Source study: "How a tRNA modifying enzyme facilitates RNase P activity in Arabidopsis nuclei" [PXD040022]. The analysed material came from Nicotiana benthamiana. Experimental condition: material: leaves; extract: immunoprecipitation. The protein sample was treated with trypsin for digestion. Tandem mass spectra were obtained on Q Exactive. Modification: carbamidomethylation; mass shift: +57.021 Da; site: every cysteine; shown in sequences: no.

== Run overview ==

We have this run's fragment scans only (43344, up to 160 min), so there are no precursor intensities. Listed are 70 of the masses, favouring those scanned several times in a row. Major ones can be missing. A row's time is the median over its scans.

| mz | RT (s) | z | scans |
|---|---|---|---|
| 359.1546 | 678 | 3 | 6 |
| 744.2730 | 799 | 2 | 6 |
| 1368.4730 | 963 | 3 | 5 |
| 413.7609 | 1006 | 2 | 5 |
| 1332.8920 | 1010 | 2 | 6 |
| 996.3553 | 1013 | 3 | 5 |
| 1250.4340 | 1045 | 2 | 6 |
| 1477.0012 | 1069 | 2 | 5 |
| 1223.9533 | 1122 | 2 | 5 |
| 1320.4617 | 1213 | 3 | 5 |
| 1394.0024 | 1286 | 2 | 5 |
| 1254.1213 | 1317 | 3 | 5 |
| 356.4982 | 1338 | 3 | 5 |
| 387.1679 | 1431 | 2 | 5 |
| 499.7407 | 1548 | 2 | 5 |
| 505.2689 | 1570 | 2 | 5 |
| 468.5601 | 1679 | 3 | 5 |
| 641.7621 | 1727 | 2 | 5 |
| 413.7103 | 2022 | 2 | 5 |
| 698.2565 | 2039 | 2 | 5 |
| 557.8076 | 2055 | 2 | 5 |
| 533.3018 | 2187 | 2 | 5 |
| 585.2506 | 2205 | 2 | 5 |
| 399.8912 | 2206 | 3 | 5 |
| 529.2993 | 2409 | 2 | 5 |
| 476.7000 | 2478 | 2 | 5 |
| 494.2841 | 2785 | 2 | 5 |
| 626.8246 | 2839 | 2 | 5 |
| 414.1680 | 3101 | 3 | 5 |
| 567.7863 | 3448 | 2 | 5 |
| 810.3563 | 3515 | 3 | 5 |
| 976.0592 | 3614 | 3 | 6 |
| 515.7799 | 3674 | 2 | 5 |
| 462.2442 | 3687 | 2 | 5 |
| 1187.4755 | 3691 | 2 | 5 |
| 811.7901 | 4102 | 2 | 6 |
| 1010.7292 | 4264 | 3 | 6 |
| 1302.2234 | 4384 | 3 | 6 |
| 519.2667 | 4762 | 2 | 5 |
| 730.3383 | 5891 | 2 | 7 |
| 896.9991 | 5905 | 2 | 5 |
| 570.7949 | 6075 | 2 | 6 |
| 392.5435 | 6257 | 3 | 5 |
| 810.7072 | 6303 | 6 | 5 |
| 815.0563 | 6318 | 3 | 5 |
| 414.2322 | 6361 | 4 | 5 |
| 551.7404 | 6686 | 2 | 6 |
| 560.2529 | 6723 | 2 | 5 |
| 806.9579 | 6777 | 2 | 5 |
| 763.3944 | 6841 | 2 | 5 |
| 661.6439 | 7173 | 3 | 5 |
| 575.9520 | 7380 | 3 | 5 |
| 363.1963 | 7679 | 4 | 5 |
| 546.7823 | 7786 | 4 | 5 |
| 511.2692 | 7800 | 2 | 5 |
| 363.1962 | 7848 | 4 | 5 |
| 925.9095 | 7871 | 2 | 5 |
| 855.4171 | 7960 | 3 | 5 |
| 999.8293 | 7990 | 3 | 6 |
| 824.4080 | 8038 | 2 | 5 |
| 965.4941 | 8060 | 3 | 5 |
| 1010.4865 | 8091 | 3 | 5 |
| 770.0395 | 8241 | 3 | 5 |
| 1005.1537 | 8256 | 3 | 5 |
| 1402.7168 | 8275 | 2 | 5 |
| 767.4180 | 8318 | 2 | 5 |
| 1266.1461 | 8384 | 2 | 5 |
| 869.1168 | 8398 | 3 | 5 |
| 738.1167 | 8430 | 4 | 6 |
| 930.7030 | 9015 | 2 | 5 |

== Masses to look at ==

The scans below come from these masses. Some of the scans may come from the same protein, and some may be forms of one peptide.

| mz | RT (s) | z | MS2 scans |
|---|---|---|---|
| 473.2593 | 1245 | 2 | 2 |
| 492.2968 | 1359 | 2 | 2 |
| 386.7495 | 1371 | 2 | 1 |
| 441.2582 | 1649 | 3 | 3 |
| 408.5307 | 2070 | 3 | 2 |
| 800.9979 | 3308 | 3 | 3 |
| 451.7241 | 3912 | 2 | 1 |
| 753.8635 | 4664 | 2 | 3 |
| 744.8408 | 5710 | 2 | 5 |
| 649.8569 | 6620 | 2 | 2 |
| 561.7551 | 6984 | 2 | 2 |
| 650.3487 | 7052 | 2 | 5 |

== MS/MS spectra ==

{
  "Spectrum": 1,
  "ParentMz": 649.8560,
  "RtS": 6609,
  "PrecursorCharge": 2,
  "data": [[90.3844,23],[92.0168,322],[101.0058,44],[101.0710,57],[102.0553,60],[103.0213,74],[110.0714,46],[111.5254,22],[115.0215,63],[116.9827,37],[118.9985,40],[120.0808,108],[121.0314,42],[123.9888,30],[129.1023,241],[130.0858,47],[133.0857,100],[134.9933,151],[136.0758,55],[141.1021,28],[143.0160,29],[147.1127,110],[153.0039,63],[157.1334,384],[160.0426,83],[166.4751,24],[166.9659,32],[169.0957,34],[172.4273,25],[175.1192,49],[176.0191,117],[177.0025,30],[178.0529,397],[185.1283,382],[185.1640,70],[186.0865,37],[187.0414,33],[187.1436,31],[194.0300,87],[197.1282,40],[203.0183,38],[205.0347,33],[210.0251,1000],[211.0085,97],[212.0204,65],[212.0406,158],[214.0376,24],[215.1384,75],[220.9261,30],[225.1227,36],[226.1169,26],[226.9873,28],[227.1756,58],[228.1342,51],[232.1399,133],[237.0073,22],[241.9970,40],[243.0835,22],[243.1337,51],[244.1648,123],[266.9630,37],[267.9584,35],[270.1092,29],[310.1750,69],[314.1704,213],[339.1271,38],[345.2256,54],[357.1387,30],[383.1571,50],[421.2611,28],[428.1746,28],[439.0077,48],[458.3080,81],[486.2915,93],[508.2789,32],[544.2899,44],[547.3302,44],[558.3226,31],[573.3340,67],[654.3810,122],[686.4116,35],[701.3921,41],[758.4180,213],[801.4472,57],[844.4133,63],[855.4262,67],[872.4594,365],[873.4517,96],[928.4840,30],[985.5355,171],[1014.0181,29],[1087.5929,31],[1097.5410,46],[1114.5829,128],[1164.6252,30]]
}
First choice: ALELNGQDLLGR
Conf.: very high
Interpreted peaks: {"imm. Q": 101.0710, "imm. E": 102.0553, "a2": 157.1334, "y1": 175.1192, "b2": 185.1283, "y2": 232.1399, "b3": 314.1704, "y3": 345.2256, "y4": 458.3080, "y5": 573.3340, "y6": 701.3921, "y7": 758.4180, "y8-NH3": 855.4262, "y8": 872.4594, "y9": 985.5355, "y10": 1114.5829}

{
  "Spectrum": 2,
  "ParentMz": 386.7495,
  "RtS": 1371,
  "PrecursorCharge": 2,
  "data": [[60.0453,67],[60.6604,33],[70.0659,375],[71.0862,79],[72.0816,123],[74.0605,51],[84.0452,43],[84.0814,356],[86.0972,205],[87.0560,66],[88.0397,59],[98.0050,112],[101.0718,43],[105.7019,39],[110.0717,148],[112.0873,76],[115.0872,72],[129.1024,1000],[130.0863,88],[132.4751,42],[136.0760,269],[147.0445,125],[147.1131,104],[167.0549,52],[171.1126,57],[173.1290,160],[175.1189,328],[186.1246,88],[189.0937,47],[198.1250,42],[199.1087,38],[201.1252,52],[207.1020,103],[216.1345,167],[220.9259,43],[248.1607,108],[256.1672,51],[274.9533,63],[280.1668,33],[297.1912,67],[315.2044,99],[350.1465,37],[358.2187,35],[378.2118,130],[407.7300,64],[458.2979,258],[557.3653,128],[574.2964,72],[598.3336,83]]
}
First choice: SKVPLTK
Conf.: high
Interpreted peaks: {"a1": 60.0453, "imm. P": 70.0659, "imm. V": 72.0816, "imm. T": 74.0605, "imm. K-NH3": 84.0814, "imm. L/I": 86.0972, "y1-H2O": 129.1024, "y1-NH3": 130.0863, "y1": 147.1131, "b2-H2O": 198.1250, "b2-NH3": 199.1087, "b2": 216.1345, "y2": 248.1607, "b3-H2O": 297.1912, "b3": 315.2044, "y4": 458.2979, "y5": 557.3653}

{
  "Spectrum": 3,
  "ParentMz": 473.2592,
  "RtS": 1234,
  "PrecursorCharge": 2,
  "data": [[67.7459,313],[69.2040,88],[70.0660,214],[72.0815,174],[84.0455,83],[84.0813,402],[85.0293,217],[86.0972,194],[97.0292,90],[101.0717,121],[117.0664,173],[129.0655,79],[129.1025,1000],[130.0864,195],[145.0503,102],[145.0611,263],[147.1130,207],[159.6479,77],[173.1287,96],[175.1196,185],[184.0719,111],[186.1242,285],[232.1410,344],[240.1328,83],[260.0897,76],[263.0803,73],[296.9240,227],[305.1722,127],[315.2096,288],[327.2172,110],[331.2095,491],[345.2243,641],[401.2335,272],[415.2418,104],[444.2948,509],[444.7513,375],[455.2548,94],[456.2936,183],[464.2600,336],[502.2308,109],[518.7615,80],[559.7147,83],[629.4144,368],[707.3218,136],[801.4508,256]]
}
First choice: GSGDGKIVGR
Conf.: very high
Interpreted peaks: {"imm. V": 72.0815, "imm. K-NH3": 84.0813, "imm. L/I": 86.0972, "a2": 117.0664, "b2": 145.0611, "y1": 175.1196, "b3-H2O": 184.0719, "GK internal": 186.1242, "y2": 232.1410, "SGD internal": 260.0897, "y6++": 315.2096, "y3": 331.2095, "y8++": 401.2335, "y4": 444.2948, "y9++": 444.7513, "precursor-H2O++": 464.2600, "b6": 502.2308, "y6": 629.4144}

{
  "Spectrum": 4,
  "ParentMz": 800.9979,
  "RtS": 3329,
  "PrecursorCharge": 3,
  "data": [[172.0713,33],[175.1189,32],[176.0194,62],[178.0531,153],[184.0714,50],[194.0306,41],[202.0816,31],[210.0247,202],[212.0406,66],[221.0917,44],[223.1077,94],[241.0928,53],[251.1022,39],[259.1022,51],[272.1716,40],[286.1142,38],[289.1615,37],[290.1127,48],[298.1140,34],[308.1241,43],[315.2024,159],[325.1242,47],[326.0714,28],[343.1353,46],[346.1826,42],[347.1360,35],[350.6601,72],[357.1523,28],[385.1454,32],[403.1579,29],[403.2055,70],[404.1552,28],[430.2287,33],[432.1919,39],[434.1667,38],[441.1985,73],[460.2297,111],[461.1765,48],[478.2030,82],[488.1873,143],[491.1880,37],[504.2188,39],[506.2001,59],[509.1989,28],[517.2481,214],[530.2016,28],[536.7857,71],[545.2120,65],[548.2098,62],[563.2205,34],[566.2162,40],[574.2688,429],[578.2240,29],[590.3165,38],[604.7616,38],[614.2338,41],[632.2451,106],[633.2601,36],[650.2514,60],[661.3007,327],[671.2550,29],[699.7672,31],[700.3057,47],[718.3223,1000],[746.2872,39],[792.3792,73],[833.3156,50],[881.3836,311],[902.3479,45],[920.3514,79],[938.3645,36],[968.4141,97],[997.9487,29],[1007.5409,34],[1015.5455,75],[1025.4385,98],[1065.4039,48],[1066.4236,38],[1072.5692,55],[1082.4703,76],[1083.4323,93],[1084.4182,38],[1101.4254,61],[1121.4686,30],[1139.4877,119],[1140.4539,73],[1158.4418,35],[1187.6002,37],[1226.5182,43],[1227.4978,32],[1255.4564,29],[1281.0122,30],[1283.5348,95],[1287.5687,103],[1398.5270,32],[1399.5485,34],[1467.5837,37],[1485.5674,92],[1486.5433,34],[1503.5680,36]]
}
First choice: none found

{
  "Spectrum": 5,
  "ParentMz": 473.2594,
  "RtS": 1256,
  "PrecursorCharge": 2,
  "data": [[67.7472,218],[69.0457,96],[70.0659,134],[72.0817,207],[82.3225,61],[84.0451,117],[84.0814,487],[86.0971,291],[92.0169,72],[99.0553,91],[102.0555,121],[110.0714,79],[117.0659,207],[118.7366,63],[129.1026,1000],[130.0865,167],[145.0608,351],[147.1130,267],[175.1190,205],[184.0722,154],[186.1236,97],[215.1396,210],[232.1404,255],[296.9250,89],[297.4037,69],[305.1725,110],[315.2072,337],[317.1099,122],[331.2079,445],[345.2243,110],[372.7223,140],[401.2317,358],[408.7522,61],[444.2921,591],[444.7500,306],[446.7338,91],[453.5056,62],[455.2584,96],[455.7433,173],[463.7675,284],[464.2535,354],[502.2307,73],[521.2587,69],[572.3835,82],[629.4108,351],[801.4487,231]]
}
The same precursor as scan 3 and at about the same time. Shared peaks include that scan's y1, y2, y3, y4, y6, y6++, y8++ and y9++.
First choice: GSGDGKIVGR
Conf.: very high
Interpreted peaks: {"imm. V": 72.0817, "imm. K-NH3": 84.0814, "imm. L/I": 86.0971, "a2": 117.0659, "b2": 145.0608, "y1": 175.1190, "b3-H2O": 184.0722, "GK internal": 186.1236, "y2": 232.1404, "y6++": 315.2072, "b4": 317.1099, "y3": 331.2079, "y7++": 372.7223, "y8++": 401.2317, "y4": 444.2921, "y9++": 444.7500, "precursor-H2O++": 464.2535, "b6": 502.2307, "y5": 572.3835, "y6": 629.4108, "y8": 801.4487}

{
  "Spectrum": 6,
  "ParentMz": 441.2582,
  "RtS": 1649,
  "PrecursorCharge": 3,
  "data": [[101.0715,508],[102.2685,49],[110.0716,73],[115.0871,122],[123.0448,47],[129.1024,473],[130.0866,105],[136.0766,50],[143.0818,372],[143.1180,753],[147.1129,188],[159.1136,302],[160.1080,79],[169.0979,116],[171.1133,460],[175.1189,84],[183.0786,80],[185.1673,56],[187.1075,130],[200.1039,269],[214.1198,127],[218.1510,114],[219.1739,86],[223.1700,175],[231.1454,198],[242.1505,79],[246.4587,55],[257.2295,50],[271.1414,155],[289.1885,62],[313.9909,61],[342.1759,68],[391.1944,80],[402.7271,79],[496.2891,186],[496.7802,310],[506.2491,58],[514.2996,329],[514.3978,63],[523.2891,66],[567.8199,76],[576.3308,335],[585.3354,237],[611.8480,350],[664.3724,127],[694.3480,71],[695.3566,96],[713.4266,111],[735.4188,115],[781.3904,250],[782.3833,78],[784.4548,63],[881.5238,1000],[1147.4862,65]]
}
First choice: VAAAQPAKAPQAAK
Conf.: very high
Interpreted peaks: {"imm. Q": 101.0715, "AA-CO internal": 115.0871, "y1-H2O": 129.1024, "y1-NH3": 130.0866, "AA internal": 143.0818, "a2": 143.1180, "y1": 147.1129, "PA internal": 169.0979, "b2": 171.1133, "AQ internal": 200.1039, "AAA internal": 214.1198, "y2": 218.1510, "b3": 242.1505, "AAQ internal": 271.1414, "y3": 289.1885, "AAAQ internal": 342.1759, "y10-NH3++": 496.7802, "y5": 514.2996, "y12-NH3++": 567.8199, "y12++": 576.3308, "y6": 585.3354, "y13++": 611.8480, "y7": 713.4266, "y9": 881.5238}

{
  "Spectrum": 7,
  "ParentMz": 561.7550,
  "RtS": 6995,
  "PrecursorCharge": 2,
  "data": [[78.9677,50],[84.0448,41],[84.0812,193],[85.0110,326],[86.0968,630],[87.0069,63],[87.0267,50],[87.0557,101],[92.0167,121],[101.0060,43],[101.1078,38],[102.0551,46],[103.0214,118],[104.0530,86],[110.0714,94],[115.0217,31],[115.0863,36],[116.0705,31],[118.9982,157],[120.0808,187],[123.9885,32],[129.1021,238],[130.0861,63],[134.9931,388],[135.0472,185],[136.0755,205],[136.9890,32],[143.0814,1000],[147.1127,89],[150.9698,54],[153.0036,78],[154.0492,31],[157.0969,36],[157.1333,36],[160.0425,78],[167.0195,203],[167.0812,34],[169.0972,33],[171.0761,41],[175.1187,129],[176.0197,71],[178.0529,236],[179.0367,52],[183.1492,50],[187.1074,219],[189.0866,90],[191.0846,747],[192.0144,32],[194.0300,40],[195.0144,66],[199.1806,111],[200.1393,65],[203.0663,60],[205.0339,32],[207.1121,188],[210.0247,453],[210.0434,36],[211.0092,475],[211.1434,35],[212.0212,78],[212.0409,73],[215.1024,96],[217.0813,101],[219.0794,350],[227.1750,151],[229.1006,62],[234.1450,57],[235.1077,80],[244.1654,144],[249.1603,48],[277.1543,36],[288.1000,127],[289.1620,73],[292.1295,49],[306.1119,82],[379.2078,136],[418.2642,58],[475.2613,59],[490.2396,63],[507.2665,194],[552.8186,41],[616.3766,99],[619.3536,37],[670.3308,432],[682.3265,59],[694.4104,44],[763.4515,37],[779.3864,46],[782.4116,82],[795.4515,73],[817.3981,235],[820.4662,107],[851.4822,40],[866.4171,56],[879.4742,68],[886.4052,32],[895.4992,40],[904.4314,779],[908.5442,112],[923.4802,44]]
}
First choice: SMSFYQGFR
Conf.: very high
Interpreted peaks: {"imm. Q-NH3": 84.0448, "imm. M": 104.0530, "imm. F": 120.0808, "imm. Y": 136.0755, "y1": 175.1187, "a2": 191.0846, "b2": 219.0794, "b3-H2O": 288.1000, "b3": 306.1119, "y3": 379.2078, "y4-NH3": 490.2396, "y4": 507.2665, "y5": 670.3308, "y6": 817.3981, "y7": 904.4314}

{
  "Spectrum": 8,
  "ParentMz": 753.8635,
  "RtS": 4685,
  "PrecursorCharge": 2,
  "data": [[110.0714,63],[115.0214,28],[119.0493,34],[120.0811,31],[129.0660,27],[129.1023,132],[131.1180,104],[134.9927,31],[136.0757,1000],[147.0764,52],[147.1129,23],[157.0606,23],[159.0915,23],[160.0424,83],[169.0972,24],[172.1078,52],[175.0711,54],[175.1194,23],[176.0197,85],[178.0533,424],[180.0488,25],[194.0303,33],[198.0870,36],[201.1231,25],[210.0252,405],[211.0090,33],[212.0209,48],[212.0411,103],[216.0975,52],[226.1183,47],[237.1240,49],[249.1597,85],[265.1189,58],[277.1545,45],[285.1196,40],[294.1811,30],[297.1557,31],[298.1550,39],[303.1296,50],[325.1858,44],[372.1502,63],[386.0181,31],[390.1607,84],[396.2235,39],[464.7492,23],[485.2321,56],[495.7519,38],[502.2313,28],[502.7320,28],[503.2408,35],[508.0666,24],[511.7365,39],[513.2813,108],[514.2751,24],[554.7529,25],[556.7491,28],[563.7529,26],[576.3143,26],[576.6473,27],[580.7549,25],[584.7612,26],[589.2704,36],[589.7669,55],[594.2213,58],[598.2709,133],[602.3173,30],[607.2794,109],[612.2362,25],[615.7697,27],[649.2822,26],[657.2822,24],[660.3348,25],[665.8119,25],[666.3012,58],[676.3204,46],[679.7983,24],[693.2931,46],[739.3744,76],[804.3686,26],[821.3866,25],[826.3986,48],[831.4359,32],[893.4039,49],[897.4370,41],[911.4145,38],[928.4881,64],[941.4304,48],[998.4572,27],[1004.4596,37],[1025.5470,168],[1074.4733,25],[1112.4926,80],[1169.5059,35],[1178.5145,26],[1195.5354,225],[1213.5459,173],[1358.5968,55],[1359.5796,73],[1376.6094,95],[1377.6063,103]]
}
First choice: SSQSLVHSNGNTYL
Conf.: very high
Interpreted peaks: {"imm. H": 110.0714, "imm. Y": 136.0757, "a2": 147.0764, "b2-H2O": 157.0606, "b2": 175.0711, "y2-H2O": 277.1545, "b3-H2O": 285.1196, "b3": 303.1296, "b4-H2O": 372.1502, "b4": 390.1607, "b5-H2O": 485.2321, "b5": 503.2408, "b12-NH3++": 598.2709, "b6": 602.3173, "b13-NH3++": 679.7983, "b7": 739.3744, "b8": 826.3986, "y9": 1004.4596, "b12-NH3": 1195.5354, "b13-NH3": 1358.5968}

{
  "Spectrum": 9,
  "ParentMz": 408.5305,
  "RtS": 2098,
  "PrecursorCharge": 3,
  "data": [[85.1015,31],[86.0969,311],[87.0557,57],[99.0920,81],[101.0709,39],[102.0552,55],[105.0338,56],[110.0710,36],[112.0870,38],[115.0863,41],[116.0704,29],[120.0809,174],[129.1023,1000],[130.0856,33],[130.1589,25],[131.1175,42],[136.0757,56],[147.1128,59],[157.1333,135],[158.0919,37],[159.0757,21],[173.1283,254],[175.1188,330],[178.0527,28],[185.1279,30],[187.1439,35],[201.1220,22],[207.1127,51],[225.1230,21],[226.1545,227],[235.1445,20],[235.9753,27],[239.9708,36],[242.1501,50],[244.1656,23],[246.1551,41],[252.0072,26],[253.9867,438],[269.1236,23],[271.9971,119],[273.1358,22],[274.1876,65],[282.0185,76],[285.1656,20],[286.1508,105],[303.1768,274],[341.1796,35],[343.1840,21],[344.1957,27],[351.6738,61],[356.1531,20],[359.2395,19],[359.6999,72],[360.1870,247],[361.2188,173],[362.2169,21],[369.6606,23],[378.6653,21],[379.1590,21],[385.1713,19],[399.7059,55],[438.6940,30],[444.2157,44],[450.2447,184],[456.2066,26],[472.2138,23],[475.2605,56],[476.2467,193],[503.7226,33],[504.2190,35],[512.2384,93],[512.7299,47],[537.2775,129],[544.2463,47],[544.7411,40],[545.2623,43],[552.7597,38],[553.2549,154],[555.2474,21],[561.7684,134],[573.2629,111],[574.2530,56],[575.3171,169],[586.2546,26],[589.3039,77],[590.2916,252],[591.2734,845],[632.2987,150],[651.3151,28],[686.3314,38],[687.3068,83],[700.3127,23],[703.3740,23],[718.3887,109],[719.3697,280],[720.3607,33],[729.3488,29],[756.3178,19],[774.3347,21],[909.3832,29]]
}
First choice: TGREENSFQR
Conf.: very high
Interpreted peaks: {"imm. N": 87.0557, "imm. Q": 101.0709, "imm. E": 102.0552, "imm. R-NH3": 112.0870, "imm. F": 120.0809, "b3++": 158.0919, "b2": 159.0757, "y1": 175.1188, "y2-H2O": 285.1656, "y2-NH3": 286.1508, "y2": 303.1768, "b7-H2O++": 378.6653, "b7-NH3++": 379.1590, "b4": 444.2157, "y3": 450.2447, "GREE internal": 472.2138, "y4": 537.2775, "a5": 545.2623, "y9-H2O++": 552.7597, "y9-NH3++": 553.2549, "b5-H2O": 555.2474, "y9++": 561.7684, "b5": 573.2629, "y5": 651.3151, "b6": 687.3068, "b7-H2O": 756.3178, "b7": 774.3347}

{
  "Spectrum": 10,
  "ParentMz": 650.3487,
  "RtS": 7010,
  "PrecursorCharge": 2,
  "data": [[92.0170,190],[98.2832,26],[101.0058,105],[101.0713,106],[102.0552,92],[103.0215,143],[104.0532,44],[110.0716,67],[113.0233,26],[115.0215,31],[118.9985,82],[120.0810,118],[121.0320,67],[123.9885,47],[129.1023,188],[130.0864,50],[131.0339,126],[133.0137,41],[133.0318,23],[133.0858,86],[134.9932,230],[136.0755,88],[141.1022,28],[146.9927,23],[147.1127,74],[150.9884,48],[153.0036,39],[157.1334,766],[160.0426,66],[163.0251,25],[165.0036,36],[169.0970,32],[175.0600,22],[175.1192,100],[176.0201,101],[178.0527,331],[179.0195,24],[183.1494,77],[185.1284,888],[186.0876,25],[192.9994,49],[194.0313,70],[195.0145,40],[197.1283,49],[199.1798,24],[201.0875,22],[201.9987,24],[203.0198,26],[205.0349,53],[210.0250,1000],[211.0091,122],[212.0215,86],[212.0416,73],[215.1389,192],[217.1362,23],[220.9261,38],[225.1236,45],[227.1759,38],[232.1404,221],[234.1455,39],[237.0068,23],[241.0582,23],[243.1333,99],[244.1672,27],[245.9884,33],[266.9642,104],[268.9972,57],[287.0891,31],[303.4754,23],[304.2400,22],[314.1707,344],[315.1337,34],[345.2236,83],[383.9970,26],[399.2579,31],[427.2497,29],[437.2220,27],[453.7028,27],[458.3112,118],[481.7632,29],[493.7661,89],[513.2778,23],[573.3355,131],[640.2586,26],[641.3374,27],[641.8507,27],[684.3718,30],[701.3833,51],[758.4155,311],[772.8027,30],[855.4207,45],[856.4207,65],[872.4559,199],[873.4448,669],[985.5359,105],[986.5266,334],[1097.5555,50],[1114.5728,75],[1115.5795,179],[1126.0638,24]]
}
Against scan 1, the neutral mass is about 0.99 Da heavier. Shared peaks include scan 1's b2, b3, y1, y2, y3, y4, y5 and y7. Moved by the same mass: scan 1's y8 to 873.4448, y9 to 986.5266, y10 to 1115.5795.
First choice: ALELN[+0.9840]GQDLLGR
Conf.: very high
Interpreted peaks: {"imm. Q": 101.0713, "imm. E": 102.0552, "a2": 157.1334, "y1": 175.1192, "b2": 185.1284, "GQ internal": 186.0876, "LL-CO internal": 199.1798, "LE-CO internal": 215.1389, "LE-H2O internal": 225.1236, "LL internal": 227.1759, "y2": 232.1404, "LE internal": 243.1333, "b3": 314.1707, "y3": 345.2236, "y8++": 437.2220, "y4": 458.3112, "y9++": 493.7661, "y5": 573.3355, "precursor-H2O++": 641.3374, "y6-NH3": 684.3718, "y7": 758.4155, "y8-NH3": 856.4207, "y8": 873.4448, "y9": 986.5266, "y10-H2O": 1097.5555, "y10": 1115.5795}

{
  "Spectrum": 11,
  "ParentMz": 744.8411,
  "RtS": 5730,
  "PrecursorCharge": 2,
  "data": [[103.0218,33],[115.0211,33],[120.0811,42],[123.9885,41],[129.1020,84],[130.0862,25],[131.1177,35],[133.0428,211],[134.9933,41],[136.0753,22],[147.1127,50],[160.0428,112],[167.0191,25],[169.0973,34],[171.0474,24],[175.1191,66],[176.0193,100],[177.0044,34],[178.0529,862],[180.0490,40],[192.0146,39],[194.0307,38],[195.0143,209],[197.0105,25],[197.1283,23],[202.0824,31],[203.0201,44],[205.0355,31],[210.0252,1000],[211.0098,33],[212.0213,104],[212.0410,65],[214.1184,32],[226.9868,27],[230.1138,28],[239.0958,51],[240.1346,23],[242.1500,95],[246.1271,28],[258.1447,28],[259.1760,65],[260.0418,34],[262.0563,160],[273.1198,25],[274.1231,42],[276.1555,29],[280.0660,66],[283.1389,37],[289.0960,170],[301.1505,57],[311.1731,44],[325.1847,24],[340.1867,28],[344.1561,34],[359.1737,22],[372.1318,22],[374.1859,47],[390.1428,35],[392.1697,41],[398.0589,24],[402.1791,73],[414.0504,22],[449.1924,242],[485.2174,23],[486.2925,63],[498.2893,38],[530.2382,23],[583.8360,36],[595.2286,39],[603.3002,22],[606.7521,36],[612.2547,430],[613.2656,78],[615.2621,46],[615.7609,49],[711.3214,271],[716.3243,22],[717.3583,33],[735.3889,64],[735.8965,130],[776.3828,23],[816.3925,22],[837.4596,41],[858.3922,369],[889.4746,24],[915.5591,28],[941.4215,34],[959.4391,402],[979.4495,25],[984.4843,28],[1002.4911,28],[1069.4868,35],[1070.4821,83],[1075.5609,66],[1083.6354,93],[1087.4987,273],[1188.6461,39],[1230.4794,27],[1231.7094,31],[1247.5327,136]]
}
First choice: unassigned

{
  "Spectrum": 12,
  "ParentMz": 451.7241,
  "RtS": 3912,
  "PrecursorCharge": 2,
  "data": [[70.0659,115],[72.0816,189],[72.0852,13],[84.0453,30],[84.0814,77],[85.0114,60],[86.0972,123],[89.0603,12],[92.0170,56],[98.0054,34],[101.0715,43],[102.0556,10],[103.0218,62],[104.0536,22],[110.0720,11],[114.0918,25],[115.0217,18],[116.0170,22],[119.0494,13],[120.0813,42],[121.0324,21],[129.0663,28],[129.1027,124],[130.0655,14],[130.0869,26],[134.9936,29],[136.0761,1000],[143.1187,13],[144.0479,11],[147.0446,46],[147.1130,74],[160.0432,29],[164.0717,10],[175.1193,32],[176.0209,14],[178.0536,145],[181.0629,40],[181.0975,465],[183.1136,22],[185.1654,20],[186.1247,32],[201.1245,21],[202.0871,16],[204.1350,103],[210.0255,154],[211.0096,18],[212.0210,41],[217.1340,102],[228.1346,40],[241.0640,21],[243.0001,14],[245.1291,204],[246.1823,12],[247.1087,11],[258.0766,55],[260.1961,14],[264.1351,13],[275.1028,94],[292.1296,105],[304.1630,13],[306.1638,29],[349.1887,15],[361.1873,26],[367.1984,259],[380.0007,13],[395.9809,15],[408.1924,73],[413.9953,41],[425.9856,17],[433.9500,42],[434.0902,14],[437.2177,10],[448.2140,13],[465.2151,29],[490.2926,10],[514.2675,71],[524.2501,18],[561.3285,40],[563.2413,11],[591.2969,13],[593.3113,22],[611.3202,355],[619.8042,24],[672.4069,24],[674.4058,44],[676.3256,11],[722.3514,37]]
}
First choice: YQPFYGK
Conf.: very high
Interpreted peaks: {"imm. P": 70.0659, "imm. Q-NH3": 84.0453, "imm. K-NH3": 84.0814, "imm. Q": 101.0715, "imm. F": 120.0813, "y1-H2O": 129.1027, "y1-NH3": 130.0869, "imm. Y": 136.0761, "y1": 147.1130, "y2-H2O": 186.1247, "y2": 204.1350, "PF-CO internal": 217.1340, "PF internal": 245.1291, "a2": 264.1351, "b2-NH3": 275.1028, "b2": 292.1296, "y5++": 306.1638, "y3-H2O": 349.1887, "a3": 361.1873, "y3": 367.1984, "PFY internal": 408.1924, "PFYG internal": 465.2151, "y4": 514.2675, "y5": 611.3202, "y6-NH3": 722.3514}

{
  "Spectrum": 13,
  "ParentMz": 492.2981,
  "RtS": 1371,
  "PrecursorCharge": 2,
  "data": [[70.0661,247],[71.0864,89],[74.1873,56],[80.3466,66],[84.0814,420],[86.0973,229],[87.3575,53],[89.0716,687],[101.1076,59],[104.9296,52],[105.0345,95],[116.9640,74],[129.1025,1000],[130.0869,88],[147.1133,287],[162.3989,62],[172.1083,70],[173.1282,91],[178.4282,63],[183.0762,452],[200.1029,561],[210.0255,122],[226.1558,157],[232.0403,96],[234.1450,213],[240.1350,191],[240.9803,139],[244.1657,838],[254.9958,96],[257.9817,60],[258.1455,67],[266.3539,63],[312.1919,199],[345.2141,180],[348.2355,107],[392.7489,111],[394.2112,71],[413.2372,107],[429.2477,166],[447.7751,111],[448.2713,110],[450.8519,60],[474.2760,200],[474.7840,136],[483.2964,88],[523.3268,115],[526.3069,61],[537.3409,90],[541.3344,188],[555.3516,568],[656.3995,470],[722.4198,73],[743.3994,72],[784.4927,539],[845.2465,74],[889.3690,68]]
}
First choice: AQKTPITPK
Conf.: very high
Interpreted peaks: {"imm. P": 70.0661, "imm. K-NH3": 84.0814, "imm. L/I": 86.0973, "imm. K": 101.1076, "y1-H2O": 129.1025, "y1-NH3": 130.0869, "y1": 147.1133, "a2": 172.1083, "b2-NH3": 183.0762, "b2": 200.1029, "y2-H2O": 226.1558, "y2": 244.1657, "TPI internal": 312.1919, "y3": 345.2141, "y7++": 392.7489, "TPIT internal": 413.2372, "b4": 429.2477, "y8-H2O++": 447.7751, "y8-NH3++": 448.2713, "precursor-H2O++": 483.2964, "b5": 526.3069, "y5-H2O": 537.3409, "y5": 555.3516, "y6": 656.3995, "b7-H2O": 722.4198, "y7": 784.4927}

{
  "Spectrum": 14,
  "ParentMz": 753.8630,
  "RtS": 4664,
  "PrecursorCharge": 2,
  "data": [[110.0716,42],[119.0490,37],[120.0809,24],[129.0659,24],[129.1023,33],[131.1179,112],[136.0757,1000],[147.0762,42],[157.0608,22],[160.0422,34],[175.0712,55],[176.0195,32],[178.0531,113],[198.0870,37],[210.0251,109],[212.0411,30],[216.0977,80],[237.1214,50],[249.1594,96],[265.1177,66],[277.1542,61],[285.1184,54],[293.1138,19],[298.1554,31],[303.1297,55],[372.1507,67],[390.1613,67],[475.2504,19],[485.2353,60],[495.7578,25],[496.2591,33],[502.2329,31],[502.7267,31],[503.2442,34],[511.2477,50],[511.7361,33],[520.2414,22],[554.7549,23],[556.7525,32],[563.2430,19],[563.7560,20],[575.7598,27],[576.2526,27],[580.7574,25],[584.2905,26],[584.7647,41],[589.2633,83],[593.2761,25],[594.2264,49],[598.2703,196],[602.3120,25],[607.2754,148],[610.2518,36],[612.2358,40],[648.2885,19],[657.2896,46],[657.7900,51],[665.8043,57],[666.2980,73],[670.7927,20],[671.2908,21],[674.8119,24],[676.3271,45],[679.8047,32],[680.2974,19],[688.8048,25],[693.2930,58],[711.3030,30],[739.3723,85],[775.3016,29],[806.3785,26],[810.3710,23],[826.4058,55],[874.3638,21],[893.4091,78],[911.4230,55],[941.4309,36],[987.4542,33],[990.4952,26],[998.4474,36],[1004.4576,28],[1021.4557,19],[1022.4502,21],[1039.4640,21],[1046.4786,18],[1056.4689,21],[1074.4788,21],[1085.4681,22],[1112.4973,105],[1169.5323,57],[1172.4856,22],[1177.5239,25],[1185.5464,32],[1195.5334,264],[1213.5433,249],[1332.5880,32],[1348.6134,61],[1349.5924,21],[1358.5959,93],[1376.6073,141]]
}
The same precursor as scan 8 and at about the same time. Recurring here: that scan's b2, b3, b4, b5, b6, b7 and b8.
First choice: SSQSLVHSNGNTYL
Conf.: very high
Interpreted peaks: {"imm. H": 110.0716, "imm. Y": 136.0757, "a2": 147.0762, "b2-H2O": 157.0608, "b2": 175.0712, "y2-H2O": 277.1542, "b3-H2O": 285.1184, "b3": 303.1297, "b4-H2O": 372.1507, "b4": 390.1613, "a5": 475.2504, "b5-H2O": 485.2353, "b5": 503.2442, "b12-NH3++": 598.2703, "b6": 602.3120, "b13-NH3++": 679.8047, "b7": 739.3723, "b8": 826.4058, "y9-NH3": 987.4542, "b12-NH3": 1195.5334, "b13-NH3": 1358.5959}

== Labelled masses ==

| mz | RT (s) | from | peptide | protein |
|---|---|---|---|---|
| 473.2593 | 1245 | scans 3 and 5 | GSGDGKIVGR | Xyloglucan endotransglucosylase/hydrolase (A0A1U7WEU7) |
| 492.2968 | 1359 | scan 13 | AQKTPITPK | Nucleolin 1 isoform X1 (A0A1U7WV45) |
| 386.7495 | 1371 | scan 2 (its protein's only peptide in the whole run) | SKVPLTK | mRNA-decapping enzyme-like protein isoform X1 (A0A1U7XIA7) (rests on one peptide) |
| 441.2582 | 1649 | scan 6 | VAAAQPAKAPQAAK | Nucleolin 1 isoform X1 (A0A1U7WV45) |
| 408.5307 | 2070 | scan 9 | TGREENSFQR | Nucleolin 1 isoform X1 (A0A1U7WV45) |
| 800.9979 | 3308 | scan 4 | not assigned | - |
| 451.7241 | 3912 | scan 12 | YQPFYGK | Xyloglucan endotransglucosylase/hydrolase (A0A1U7WEU7) |
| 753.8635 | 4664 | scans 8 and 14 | SSQSLVHSNGNTYL | - |
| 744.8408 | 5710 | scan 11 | not assigned | - |
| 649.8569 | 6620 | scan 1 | ALELNGQDLLGR | Nucleolin 1 isoform X1 (A0A1U7WV45) |
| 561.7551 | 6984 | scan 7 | SMSFYQGFR | Xyloglucan endotransglucosylase/hydrolase (A0A1U7WEU7) |
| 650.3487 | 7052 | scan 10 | ALELN[+0.9840]GQDLLGR | Nucleolin 1 isoform X1 (A0A1U7WV45) |

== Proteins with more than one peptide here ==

- Scans 1, 6, 9, 10 and 13: 4 peptides of Nucleolin 1 isoform X1 (LOC104227888, A0A1U7WV45, Nicotiana sylvestris). These scans cover residues 226-239, 349-357, 420-431 and 448-457 of its 628 residues.
- Scans 3, 5, 7 and 12: 3 peptides of Xyloglucan endotransglucosylase/hydrolase (LOC104223096, A0A1U7WEU7, Nicotiana sylvestris). These scans cover residues 37-45, 139-148 and 224-230 of its 296 residues.